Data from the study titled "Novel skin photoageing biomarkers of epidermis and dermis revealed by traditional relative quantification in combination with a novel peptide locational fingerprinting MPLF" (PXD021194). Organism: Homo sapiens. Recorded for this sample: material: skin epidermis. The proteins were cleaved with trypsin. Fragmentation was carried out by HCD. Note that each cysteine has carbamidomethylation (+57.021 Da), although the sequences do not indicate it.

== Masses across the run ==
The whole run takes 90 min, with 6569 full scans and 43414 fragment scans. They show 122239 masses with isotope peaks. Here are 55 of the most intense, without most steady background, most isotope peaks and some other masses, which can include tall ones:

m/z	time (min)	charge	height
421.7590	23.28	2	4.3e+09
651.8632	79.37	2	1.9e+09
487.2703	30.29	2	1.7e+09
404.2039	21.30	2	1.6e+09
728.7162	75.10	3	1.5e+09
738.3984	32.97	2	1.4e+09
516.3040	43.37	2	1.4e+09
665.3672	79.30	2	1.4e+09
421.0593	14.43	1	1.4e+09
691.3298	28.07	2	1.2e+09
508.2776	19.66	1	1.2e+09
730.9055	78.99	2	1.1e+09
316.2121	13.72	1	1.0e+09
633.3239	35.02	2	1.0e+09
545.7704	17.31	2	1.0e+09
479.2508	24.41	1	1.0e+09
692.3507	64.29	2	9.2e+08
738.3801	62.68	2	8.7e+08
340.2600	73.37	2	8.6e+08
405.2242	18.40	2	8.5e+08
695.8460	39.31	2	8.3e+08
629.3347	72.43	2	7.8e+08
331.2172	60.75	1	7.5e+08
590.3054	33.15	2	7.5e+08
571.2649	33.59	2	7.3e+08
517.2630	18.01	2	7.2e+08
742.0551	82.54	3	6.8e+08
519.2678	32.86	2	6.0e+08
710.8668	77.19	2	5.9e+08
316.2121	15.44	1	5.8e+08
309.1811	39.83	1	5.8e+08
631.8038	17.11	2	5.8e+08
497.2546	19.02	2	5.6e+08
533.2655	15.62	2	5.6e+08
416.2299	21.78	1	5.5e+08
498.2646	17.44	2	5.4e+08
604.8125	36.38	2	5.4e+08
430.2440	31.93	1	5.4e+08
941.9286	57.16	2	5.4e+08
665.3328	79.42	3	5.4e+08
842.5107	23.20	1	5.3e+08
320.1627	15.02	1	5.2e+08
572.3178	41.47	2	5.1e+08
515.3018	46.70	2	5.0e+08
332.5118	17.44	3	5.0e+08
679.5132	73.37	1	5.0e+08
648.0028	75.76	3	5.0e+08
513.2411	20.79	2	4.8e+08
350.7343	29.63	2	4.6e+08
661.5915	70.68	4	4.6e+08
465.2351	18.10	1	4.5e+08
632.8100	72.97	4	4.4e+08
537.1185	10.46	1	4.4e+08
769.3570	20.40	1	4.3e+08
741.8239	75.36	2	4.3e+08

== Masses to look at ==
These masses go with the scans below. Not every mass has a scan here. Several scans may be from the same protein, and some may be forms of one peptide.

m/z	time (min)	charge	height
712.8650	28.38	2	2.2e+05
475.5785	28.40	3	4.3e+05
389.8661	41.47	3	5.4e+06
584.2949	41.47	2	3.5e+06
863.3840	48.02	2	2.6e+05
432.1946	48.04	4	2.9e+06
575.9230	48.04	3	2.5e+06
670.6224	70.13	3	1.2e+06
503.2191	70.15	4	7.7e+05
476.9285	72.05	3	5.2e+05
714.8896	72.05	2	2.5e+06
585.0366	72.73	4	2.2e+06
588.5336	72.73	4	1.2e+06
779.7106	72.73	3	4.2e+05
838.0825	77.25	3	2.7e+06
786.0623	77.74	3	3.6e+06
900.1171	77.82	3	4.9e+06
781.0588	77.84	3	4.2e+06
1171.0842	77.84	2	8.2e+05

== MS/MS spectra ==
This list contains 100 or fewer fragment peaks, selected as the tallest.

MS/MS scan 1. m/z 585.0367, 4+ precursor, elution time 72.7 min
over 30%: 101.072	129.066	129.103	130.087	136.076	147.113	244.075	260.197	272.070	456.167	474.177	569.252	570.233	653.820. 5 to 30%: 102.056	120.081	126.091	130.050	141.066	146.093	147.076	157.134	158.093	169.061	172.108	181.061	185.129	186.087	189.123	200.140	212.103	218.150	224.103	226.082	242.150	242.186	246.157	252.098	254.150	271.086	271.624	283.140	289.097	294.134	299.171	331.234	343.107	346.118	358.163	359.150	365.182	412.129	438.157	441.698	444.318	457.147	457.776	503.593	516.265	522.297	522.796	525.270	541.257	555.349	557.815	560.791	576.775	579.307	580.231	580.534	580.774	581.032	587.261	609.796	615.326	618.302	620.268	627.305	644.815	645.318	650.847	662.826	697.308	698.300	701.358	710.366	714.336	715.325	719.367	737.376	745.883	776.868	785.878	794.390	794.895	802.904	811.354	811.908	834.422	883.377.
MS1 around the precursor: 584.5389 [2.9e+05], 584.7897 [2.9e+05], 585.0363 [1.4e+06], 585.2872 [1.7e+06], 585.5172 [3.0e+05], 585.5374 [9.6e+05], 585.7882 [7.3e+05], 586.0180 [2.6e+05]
Best match: QCANLQNAIADAEQRGELALK and an aluminium ion in place of three protons (+23.958 Da), position not fixed by the fragments
Assignment confidence: 0.90
From: Keratin, type II cytoskeletal 5 (KRT5, P13647) (or a close relative)
Peak assignments: {"101.072": "a1+", "102.056": "immonium E", "129.103": "y1-H2O+", "130.087": "y1-NH3+", "147.113": "y1+", "157.134": "AI-CO internal", "158.093": "AN-CO internal", "185.129": "AI internal", "186.087": "AN internal", "242.150": "LQ internal", "242.186": "y2-H2O+", "260.197": "y2+", "271.086": "b2-H2O+", "272.070": "b2-NH3+", "289.097": "b2+", "299.171": "ANL internal", "331.234": "y3+", "343.107": "b3-NH3+", "346.118": "CAN internal", "444.318": "y4+", "456.167": "b4-H2O+", "457.147": "b4-NH3+", "457.776": "y8++", "474.177": "b4+", "503.593": "y14+++", "522.297": "y9++", "522.796": "y9++ iso1", "555.349": "y5-H2O+", "557.815": "y10++", "569.252": "b5-H2O+", "570.233": "b5-NH3+", "580.534": "parent-H2O++++", "580.774": "parent-NH3++++", "587.261": "b5+", "618.302": "y11-H2O++", "627.305": "y11++", "653.820": "y12-H2O++", "662.826": "y12++", "697.308": "b6-H2O+", "710.366": "y13-H2O++", "715.325": "b6+", "719.367": "y13++", "745.883": "y14-H2O++", "802.904": "y15-H2O++", "811.354": "b7-H2O+", "811.908": "y15++", "883.377": "b8-NH3+"}

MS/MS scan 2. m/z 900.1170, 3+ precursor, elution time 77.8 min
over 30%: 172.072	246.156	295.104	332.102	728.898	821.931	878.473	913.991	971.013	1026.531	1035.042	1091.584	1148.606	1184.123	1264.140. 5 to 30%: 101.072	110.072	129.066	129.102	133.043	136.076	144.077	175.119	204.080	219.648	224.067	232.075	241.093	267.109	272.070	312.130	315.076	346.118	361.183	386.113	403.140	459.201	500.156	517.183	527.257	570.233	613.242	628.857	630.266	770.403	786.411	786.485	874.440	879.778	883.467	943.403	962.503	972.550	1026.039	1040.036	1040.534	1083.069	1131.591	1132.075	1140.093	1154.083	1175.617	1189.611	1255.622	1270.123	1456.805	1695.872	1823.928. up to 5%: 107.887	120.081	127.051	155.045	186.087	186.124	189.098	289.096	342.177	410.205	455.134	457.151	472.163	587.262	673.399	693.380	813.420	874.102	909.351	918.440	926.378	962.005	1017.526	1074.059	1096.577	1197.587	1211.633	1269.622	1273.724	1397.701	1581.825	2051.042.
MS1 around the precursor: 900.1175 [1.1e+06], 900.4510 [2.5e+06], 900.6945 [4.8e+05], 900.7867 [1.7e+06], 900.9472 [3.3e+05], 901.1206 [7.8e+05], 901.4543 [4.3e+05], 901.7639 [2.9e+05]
Best match: [Carbamyl]-QCANLQNAIADAEQRGELALKDAR
Assignment confidence: 0.75
From: Keratin, type II cytoskeletal 5 (KRT5, P13647) (or a close relative), if the peptide is right
Peak assignments: {"101.072": "immonium Q", "133.043": "immonium C(cam)", "144.077": "a1+", "172.072": "b1+", "175.119": "y1+", "186.087": "AN internal", "204.080": "CA-CO internal", "232.075": "CA internal", "246.156": "y2+", "315.076": "b2-NH3+", "332.102": "b2+", "346.118": "CAN internal", "361.183": "y3+", "386.113": "b3-NH3+", "403.140": "b3+", "459.201": "CANL internal", "500.156": "b4-NH3+", "517.183": "b4+", "613.242": "b5-NH3+", "628.857": "y11++", "630.266": "b5+", "673.399": "y6+", "693.380": "y12++", "728.898": "y13++", "786.411": "y14++", "786.485": "y7+", "813.420": "y15-NH3++", "821.931": "y15++", "878.473": "y16++", "913.991": "y17++", "926.378": "b8-NH3+", "943.403": "b8+", "962.005": "y18-H2O++", "962.503": "y18-NH3++", "971.013": "y18++", "972.550": "y9+", "1026.039": "y19-H2O++", "1026.531": "y19-NH3++", "1035.042": "y19++", "1083.069": "y20-NH3++", "1091.584": "y20++", "1140.093": "y21-NH3++", "1148.606": "y21++", "1175.617": "y22-NH3++", "1184.123": "y22++", "1255.622": "y23-NH3++", "1264.140": "y23++"}

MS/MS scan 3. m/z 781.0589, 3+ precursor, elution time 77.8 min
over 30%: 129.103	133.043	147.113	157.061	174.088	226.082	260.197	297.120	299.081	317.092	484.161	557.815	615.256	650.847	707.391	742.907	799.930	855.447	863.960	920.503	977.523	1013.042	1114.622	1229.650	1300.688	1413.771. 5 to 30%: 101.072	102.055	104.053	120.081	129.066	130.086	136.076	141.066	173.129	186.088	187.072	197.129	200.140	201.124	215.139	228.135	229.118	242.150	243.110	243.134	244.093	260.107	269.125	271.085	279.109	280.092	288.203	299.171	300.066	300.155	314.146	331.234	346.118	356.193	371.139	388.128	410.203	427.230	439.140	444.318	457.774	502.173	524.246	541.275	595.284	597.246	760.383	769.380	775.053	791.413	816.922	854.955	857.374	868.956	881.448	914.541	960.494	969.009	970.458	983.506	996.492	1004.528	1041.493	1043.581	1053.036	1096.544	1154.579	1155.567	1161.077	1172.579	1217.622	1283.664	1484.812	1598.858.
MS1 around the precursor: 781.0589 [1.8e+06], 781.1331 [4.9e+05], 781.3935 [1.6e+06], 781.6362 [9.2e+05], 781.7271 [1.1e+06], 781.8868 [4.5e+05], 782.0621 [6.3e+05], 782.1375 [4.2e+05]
Against scan 1, the neutral mass is about 4.04 Da heavier. Shared peaks include scan 1's y1+, y2+, y3+, y4+, y8++ and y10++.
Best match: [Formyl]-QCANLQNAIADAEQRGELALK
Assignment confidence: 0.85
From: Keratin, type II cytoskeletal 5 (KRT5, P13647) (or a close relative)
Peak assignments: {"101.072": "immonium Q", "102.055": "immonium E", "129.066": "a1+", "129.103": "y1-H2O+", "130.086": "y1-NH3+", "133.043": "immonium C(cam)", "147.113": "y1+", "157.061": "b1+", "186.088": "AN internal", "187.072": "AD internal", "200.140": "NL-CO internal", "215.139": "EL-CO internal", "228.135": "NL internal", "242.150": "LQ internal", "243.110": "QN internal", "243.134": "EL internal", "260.197": "y2+", "299.081": "b2-H2O+", "299.171": "ANL internal", "300.066": "b2-NH3+", "300.155": "IAD internal", "314.146": "QNA internal", "317.092": "b2+", "331.234": "y3+", "346.118": "CAN internal", "356.193": "NLQ internal", "388.128": "b3+", "427.230": "ANLQ internal", "444.318": "y4+", "457.774": "y8++", "484.161": "b4-H2O+", "502.173": "b4+", "557.815": "y10++", "597.246": "b5-H2O+", "615.256": "b5+", "650.847": "y12++", "707.391": "y13++", "742.907": "y14++", "775.053": "parent-H2O+++", "791.413": "y15-NH3++", "799.930": "y15++", "854.955": "y16-H2O++", "855.447": "y16-NH3++", "863.960": "y16++", "914.541": "y8+", "920.503": "y17++", "969.009": "y18-NH3++", "977.523": "y18++", "1004.528": "y19-NH3++", "1013.042": "y19++", "1043.581": "y9+", "1114.622": "y10+", "1229.650": "y11+", "1283.664": "y12-NH3+", "1300.688": "y12+", "1413.771": "y13+", "1484.812": "y14+", "1598.858": "y15+"}

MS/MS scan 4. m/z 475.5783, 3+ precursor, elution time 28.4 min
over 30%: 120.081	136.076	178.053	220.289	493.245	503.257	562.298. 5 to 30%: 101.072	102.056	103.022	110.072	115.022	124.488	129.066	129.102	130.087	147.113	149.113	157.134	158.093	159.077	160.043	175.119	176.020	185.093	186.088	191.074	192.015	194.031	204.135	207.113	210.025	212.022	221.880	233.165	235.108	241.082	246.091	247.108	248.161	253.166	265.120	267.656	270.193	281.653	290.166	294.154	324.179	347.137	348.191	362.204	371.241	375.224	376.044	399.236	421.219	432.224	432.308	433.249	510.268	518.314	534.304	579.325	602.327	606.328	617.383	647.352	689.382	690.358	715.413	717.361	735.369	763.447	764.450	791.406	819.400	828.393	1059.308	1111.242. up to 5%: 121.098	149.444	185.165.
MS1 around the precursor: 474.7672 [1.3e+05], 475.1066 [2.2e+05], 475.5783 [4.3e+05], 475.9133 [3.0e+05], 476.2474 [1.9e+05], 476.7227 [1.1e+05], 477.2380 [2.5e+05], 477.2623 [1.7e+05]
Best match: LREYQELMNTK
Assignment confidence: 0.99
From: Keratin, type II cytoskeletal 5 (KRT5, P13647) (or a close relative)
Peak assignments: {"101.072": "immonium Q", "102.056": "immonium E", "129.102": "y1-H2O+", "130.087": "y1-NH3+", "136.076": "immonium Y", "147.113": "y1+", "248.161": "y2+", "253.166": "b2-NH3+", "270.193": "b2+", "281.653": "b4++", "347.137": "MNT internal", "362.204": "y3+", "371.241": "a3+", "399.236": "b3+", "493.245": "y4+", "534.304": "a4+", "562.298": "b4+", "606.328": "y5+", "690.358": "b5+", "717.361": "y6-H2O+", "735.369": "y6+", "791.406": "a6+", "819.400": "b6+"}

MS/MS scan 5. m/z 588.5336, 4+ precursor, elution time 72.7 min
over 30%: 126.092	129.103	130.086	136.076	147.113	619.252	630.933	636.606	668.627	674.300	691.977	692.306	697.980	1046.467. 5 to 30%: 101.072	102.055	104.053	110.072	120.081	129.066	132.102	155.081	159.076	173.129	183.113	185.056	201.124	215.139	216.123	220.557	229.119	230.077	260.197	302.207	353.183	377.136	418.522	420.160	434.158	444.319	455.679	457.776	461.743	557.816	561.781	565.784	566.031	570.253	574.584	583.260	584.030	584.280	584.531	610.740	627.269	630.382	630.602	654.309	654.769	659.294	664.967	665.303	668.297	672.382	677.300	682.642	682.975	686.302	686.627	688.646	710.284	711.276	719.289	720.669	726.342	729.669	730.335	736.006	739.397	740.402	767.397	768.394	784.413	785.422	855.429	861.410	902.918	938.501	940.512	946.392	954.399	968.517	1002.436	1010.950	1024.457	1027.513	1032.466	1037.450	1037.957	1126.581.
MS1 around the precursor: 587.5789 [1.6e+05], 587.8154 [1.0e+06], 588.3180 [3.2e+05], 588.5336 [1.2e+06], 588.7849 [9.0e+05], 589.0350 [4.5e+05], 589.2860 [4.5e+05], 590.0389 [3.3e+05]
Best match: QCANLQNAIADAEQRGELALK plus a calcium ion in place of two protons (+37.947 Da), site not determined
Assignment confidence: 0.40
From: Keratin, type II cytoskeletal 5 (KRT5, P13647) (or a close relative), if the peptide is right
Peak assignments: {"101.072": "a1+", "102.055": "immonium E", "129.103": "y1-H2O+", "130.086": "y1-NH3+", "147.113": "y1+", "260.197": "y2+", "444.319": "y4+", "457.776": "y8++", "557.816": "y10++", "584.030": "parent-H2O++++", "584.280": "parent-NH3++++", "584.531": "parent-NH3++++ iso1", "630.382": "y6+", "954.399": "b17++", "1002.436": "b18-NH3++", "1010.950": "b18++", "1037.450": "b19-H2O++", "1037.957": "b19-NH3++", "1046.467": "b19++"}

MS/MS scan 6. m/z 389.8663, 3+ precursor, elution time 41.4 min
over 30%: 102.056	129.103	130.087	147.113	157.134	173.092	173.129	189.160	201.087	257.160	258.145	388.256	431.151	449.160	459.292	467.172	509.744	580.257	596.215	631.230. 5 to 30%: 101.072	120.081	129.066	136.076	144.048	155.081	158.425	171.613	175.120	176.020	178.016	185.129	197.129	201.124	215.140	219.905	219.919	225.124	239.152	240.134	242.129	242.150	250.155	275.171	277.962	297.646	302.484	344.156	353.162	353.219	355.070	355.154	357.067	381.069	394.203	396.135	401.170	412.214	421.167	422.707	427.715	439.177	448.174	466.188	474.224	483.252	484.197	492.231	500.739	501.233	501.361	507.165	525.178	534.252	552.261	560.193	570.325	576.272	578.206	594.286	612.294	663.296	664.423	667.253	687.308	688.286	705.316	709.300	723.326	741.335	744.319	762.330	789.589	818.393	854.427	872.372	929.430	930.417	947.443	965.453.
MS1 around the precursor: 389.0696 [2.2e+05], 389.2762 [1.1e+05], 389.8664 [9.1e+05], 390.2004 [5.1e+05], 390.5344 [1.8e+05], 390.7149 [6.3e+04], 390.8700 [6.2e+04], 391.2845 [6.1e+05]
Best match: LAELEEALQK and an aluminium ion in place of three protons (+23.958 Da), position not fixed by the fragments
Assignment confidence: 0.90
From: Keratin, type II cytoskeletal 5 (KRT5, P13647) (or a close relative)
Peak assignments: {"101.072": "immonium Q", "102.056": "immonium E", "129.103": "y1-H2O+", "130.087": "y1-NH3+", "147.113": "y1+", "157.134": "a2+", "185.129": "b2+", "257.160": "y2-H2O+", "258.145": "y2-NH3+", "275.171": "y2+", "297.646": "y5-H2O++", "388.256": "y3+", "396.135": "LEE[Cation:Al] internal", "427.715": "y7++", "459.292": "y4+", "466.188": "E[Cation:Al]ALQ internal", "467.172": "LEE[Cation:Al]A internal", "492.231": "y8++", "525.178": "ELEE[Cation:Al] internal", "594.286": "y5-H2O+", "612.294": "y5+", "709.300": "b6+", "723.326": "y6-H2O+", "741.335": "y6+", "762.330": "b7-H2O+", "854.427": "y7+", "965.453": "y8-H2O+"}

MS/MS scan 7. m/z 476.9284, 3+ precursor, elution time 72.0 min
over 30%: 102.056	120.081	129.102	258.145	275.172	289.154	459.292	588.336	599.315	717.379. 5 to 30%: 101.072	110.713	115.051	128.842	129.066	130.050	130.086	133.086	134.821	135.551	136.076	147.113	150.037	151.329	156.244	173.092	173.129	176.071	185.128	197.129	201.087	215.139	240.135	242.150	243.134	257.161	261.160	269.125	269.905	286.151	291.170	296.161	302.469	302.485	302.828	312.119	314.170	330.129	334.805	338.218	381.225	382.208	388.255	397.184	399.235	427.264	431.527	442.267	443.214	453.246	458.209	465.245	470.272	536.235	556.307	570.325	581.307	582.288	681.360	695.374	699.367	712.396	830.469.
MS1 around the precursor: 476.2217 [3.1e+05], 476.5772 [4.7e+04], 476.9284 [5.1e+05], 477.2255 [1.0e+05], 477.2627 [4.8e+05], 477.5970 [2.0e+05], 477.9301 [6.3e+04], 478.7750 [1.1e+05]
Against scan 6, the neutral mass is about 261.19 Da heavier. Shared peaks include scan 6's y1+, y2+, y3+ and y4+.
Best match: [Carbamyl]-NKLAELEEALQK
Assignment confidence: 0.90
From: Keratin, type II cytoskeletal 5 (KRT5, P13647) (or a close relative)
Peak assignments: {"101.072": "immonium Q", "102.056": "immonium E", "129.102": "y1-H2O+", "130.086": "y1-NH3+", "147.113": "y1+", "173.092": "AE-CO internal", "185.128": "LA internal", "201.087": "AE internal", "215.139": "EL-CO internal", "242.150": "LQ internal", "243.134": "EL internal", "257.161": "y2-H2O+", "258.145": "y2-NH3+", "269.125": "b2-NH3+", "275.172": "y2+", "286.151": "b2+", "296.161": "LAE-H2O internal", "312.119": "EEA-H2O internal", "314.170": "LAE internal", "330.129": "EEA internal", "381.225": "b3-H2O+", "382.208": "b3-NH3+", "388.255": "y3+", "399.235": "b3+", "442.267": "y4-NH3+", "443.214": "AELE internal", "453.246": "b4-NH3+", "459.292": "y4+", "470.272": "b4+", "570.325": "y5-H2O+", "581.307": "b5-H2O+", "582.288": "b5-NH3+", "588.336": "y5+", "599.315": "b5+", "695.374": "b6-NH3+", "699.367": "y6-H2O+", "712.396": "b6+", "717.379": "y6+", "830.469": "y7+"}

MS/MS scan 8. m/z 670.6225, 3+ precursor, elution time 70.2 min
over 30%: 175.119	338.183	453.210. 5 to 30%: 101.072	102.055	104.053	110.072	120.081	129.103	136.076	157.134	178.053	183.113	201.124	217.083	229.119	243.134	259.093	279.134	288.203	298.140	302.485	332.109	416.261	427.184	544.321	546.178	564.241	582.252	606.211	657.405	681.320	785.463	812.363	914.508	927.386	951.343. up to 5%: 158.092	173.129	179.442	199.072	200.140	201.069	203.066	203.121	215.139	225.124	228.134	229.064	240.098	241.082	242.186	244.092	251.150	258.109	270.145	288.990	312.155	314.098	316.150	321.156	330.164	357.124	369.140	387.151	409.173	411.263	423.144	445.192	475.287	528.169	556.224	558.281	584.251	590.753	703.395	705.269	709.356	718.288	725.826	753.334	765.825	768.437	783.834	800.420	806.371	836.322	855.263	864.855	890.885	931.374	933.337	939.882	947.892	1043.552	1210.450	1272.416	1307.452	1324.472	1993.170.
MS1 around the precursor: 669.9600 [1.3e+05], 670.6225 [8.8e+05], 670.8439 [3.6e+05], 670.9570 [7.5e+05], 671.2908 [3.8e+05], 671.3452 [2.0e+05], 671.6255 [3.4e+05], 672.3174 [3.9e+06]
Best match: LDSELKNMQDMVEDYR and an aluminium ion in place of three protons (+23.958 Da), position not fixed by the fragments
Assignment confidence: 0.90
From: Keratin, type II cytoskeletal 1 (KRT1, P04264) (or a close relative)
Peak assignments: {"101.072": "immonium Q", "102.055": "immonium E", "104.053": "immonium M", "136.076": "immonium Y", "158.092": "y1-NH3+", "175.119": "y1+", "199.072": "SE-H2O internal", "201.124": "a2+", "203.066": "DS internal", "215.139": "EL-CO internal", "217.083": "SE internal", "225.124": "EL-H2O internal", "229.119": "b2+", "242.186": "LK internal", "243.134": "EL internal", "298.140": "b3-H2O+", "312.155": "SEL-H2O internal", "314.098": "DSE-H2O internal", "316.150": "b3+", "321.156": "y2-NH3+", "330.164": "SEL internal", "332.109": "DSE internal", "338.183": "y2+", "427.184": "b4-H2O+", "445.192": "b4+", "453.210": "y3+", "558.281": "b5+", "564.241": "y4-H2O+", "582.252": "y4+", "590.753": "b10-H2O++", "681.320": "y5+", "718.288": "y11-NH3++", "800.420": "b7+", "812.363": "y6+", "933.337": "y7-H2O+", "939.882": "y15-H2O++", "951.343": "y7+", "1210.450": "y9+", "1307.452": "y10-NH3+"}

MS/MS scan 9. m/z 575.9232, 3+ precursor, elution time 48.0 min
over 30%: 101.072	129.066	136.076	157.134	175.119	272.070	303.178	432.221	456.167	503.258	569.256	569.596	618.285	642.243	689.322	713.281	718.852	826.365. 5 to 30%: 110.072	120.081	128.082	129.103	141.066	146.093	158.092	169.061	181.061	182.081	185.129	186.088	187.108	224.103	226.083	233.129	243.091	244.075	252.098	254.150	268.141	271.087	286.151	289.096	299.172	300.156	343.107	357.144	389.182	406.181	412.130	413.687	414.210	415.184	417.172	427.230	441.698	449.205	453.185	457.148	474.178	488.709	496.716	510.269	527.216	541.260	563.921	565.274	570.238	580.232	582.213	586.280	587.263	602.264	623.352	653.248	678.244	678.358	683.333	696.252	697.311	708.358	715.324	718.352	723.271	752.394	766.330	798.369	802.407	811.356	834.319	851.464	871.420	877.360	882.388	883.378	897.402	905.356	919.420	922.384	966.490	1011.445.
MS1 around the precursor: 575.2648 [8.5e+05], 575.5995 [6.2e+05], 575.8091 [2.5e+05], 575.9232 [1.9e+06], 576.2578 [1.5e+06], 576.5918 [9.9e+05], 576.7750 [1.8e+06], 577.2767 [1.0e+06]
Compared with scan 1, the neutral mass is about 611.37 Da lighter. Shared peaks include scan 1's b2+, b4+, b5+ and b6+. Shifted by that mass, divided by the ion's charge: scan 1's y12++ to 357.144 (y6++ here), y13++ to 413.687 (y7++ here).
Best match: QCANLQNAIADAEQR and an aluminium ion in place of three protons (+23.958 Da), position not fixed by the fragments
Assignment confidence: 0.90
From: Keratin, type II cytoskeletal 5 (KRT5, P13647) (or a close relative)
Peak assignments: {"101.072": "a1+", "157.134": "AI-CO internal", "158.092": "y1-NH3+", "175.119": "y1+", "185.129": "AI internal", "186.088": "AN internal", "271.087": "b2-H2O+", "272.070": "b2-NH3+", "286.151": "y2-NH3+", "289.096": "b2+", "299.172": "ANL internal", "303.178": "y2+", "343.107": "b3-NH3+", "357.144": "y6++", "413.687": "y7++", "414.210": "y3-H2O+", "427.230": "ANLQ internal", "432.221": "y3+", "449.205": "y8++", "456.167": "b4-H2O+", "457.148": "b4-NH3+", "474.178": "b4+", "503.258": "y4+", "569.256": "b5-H2O+", "587.263": "b5+", "618.285": "y11-NH3++", "642.243": "y5+", "696.252": "y6-NH3+", "697.311": "b6-H2O+", "713.281": "y6+", "715.324": "b6+", "811.356": "b7-H2O+", "826.365": "y7+", "882.388": "b8-H2O+", "883.378": "b8-NH3+", "897.402": "y8+", "1011.445": "y9+"}

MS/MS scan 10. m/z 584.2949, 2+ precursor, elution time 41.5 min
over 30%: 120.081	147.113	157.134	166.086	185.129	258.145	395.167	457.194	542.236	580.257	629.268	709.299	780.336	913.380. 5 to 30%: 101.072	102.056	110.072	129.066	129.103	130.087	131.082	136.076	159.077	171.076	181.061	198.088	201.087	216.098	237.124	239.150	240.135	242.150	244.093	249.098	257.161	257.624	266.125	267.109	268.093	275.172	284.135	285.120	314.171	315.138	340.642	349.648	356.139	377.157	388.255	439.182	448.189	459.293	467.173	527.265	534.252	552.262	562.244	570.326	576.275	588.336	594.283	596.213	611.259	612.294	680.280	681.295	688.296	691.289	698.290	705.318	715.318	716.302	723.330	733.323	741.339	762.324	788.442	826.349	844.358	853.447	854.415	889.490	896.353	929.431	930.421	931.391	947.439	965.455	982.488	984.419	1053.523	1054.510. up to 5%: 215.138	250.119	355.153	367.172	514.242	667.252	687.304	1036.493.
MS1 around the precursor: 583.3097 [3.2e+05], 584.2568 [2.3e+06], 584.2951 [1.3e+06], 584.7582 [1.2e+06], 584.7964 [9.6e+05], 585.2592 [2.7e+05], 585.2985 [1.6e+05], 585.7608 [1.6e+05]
The same neutral mass as scan 6, at another charge and at about the same time. A modification may sit on another residue here, which would move the fragments between the two sites. The peaks in common include scan 6's b2+, b6+, y1+, y2+, y3+, y4+, y6+ and y7+.
Best match: LAELEEALQK, carrying an aluminium ion in place of three protons (+23.958 Da) at an undetermined site
Assignment confidence: 0.90
From: Keratin, type II cytoskeletal 5 (KRT5, P13647) (or a close relative)
Peak assignments: {"101.072": "immonium Q", "102.056": "immonium E", "129.103": "y1-H2O+", "130.087": "y1-NH3+", "147.113": "y1+", "157.134": "a2+", "185.129": "b2+", "257.161": "y2-H2O+", "258.145": "y2-NH3+", "275.172": "y2+", "314.171": "b3+", "388.255": "y3+", "459.293": "y4+", "467.173": "AELE[Cation:Al] internal", "552.262": "a5+", "562.244": "b5-H2O+", "570.326": "y5-H2O+", "580.257": "b5+", "588.336": "y5+", "691.289": "b6-H2O+", "709.299": "b6+", "723.330": "y6-H2O+", "741.339": "y6+", "762.324": "b7-H2O+", "780.336": "b7+", "854.415": "y7+", "965.455": "y8-H2O+", "1036.493": "y9-H2O+", "1054.510": "y9+"}

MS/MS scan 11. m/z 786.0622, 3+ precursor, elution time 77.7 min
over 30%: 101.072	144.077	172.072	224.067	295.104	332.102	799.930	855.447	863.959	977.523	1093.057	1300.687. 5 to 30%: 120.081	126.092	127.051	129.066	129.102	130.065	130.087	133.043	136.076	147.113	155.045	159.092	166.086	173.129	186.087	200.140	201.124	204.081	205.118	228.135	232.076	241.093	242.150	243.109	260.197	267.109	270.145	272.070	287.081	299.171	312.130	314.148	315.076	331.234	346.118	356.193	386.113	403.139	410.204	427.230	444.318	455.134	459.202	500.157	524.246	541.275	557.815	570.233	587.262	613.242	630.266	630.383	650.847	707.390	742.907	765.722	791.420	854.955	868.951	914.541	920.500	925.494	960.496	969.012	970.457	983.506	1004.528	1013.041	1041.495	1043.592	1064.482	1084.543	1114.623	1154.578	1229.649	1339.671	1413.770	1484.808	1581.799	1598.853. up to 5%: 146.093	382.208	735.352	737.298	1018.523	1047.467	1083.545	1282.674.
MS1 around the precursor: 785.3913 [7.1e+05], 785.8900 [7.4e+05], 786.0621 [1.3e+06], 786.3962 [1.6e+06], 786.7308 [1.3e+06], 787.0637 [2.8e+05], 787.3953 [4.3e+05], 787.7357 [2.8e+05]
Compared with scan 3, the neutral mass is about 15.01 Da heavier. Recurring here: scan 3's y14+, y14++, y15+, y15++, y16++, y17++, y18++ and y19++. Moved by the same mass: that scan's b1+ to 172.072, b2+ to 332.102, b3+ to 403.139, b5+ to 630.266.
Best match: [Carbamyl]-QCANLQNAIADAEQRGELALK
Assignment confidence: 0.65
From: Keratin, type II cytoskeletal 5 (KRT5, P13647) (or a close relative), if the peptide is right
Peak assignments: {"101.072": "immonium Q", "129.102": "y1-H2O+", "130.087": "y1-NH3+", "133.043": "immonium C(cam)", "144.077": "a1+", "147.113": "y1+", "172.072": "b1+", "186.087": "AN internal", "200.140": "NL-CO internal", "204.081": "CA-CO internal", "228.135": "NL internal", "232.076": "CA internal", "242.150": "LQ internal", "243.109": "QN internal", "260.197": "y2+", "299.171": "ANL internal", "314.148": "QNA internal", "315.076": "b2-NH3+", "331.234": "y3+", "332.102": "b2+", "346.118": "CAN internal", "356.193": "NLQ internal", "386.113": "b3-NH3+", "403.139": "b3+", "427.230": "ANLQ internal", "444.318": "y4+", "459.202": "CANL internal", "500.157": "b4-NH3+", "557.815": "y10++", "613.242": "b5-NH3+", "630.266": "b5+", "630.383": "y6+", "650.847": "y12++", "707.390": "y13++", "742.907": "y14++", "791.420": "y15-NH3++", "799.930": "y15++", "854.955": "y16-H2O++", "855.447": "y16-NH3++", "863.959": "y16++", "914.541": "y8+", "920.500": "y17++", "969.012": "y18-NH3++", "977.523": "y18++", "1004.528": "y19-NH3++", "1013.041": "y19++", "1043.592": "y9+", "1084.543": "y20-NH3++", "1093.057": "y20++", "1114.623": "y10+", "1229.649": "y11+", "1282.674": "y12-H2O+", "1300.687": "y12+", "1413.770": "y13+", "1484.808": "y14+", "1598.853": "y15+"}

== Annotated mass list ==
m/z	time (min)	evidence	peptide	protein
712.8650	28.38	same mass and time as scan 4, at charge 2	LREYQELMNTK	KRT5 (or a close relative)
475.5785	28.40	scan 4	LREYQELMNTK	KRT5 (or a close relative)
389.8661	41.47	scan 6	LAELEEALQK, carrying an aluminium ion in place of three protons (+23.958 Da) at an undetermined site	KRT5 (or a close relative)
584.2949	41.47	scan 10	LAELEEALQK + an aluminium ion in place of three protons (+23.958 Da) (site open)	KRT5 (or a close relative)
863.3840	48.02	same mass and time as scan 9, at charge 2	QCANLQNAIADAEQR + an aluminium ion in place of three protons (+23.958 Da) (site open)	KRT5 (or a close relative)
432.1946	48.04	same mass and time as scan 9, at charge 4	QCANLQNAIADAEQR with an aluminium ion in place of three protons (+23.958 Da); the site is not settled	KRT5 (or a close relative)
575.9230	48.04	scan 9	QCANLQNAIADAEQR plus an aluminium ion in place of three protons (+23.958 Da), site not determined	KRT5 (or a close relative)
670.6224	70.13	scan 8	LDSELKNMQDMVEDYR plus an aluminium ion in place of three protons (+23.958 Da), site not determined	KRT1 (or a close relative)
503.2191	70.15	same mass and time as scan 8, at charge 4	LDSELKNMQDMVEDYR with an aluminium ion in place of three protons (+23.958 Da) (unlocalised)	KRT1 (or a close relative)
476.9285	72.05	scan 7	[Carbamyl]-NKLAELEEALQK	KRT5 (or a close relative)
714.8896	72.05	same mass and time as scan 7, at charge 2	[Carbamyl]-NKLAELEEALQK	KRT5 (or a close relative)
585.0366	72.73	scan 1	QCANLQNAIADAEQRGELALK and an aluminium ion in place of three protons (+23.958 Da), position not fixed by the fragments	KRT5 (or a close relative)
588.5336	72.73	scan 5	QCANLQNAIADAEQRGELALK with a calcium ion in place of two protons (+37.947 Da); the site is not settled (only a guess)	KRT5 (or a close relative), if the peptide is right
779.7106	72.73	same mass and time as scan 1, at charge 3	QCANLQNAIADAEQRGELALK + an aluminium ion in place of three protons (+23.958 Da) (site open)	KRT5 (or a close relative)
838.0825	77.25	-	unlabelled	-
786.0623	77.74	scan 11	[Carbamyl]-QCANLQNAIADAEQRGELALK (uncertain)	KRT5 (or a close relative), if the peptide is right
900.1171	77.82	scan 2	[Carbamyl]-QCANLQNAIADAEQRGELALKDAR (uncertain)	KRT5 (or a close relative), if the peptide is right
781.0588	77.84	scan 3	[Formyl]-QCANLQNAIADAEQRGELALK	KRT5 (or a close relative)
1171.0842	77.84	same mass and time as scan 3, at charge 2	[Formyl]-QCANLQNAIADAEQRGELALK	KRT5 (or a close relative)

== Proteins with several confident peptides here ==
- Scans 1, 3, 4, 6, 7, 9 and 10: 5 peptides of Keratin, type II cytoskeletal 5 (KRT5, P13647). These scans cover residues 406-426, 430-441 and 450-460 of its 590 residues. Scans 2, 5 and 11 may belong here too.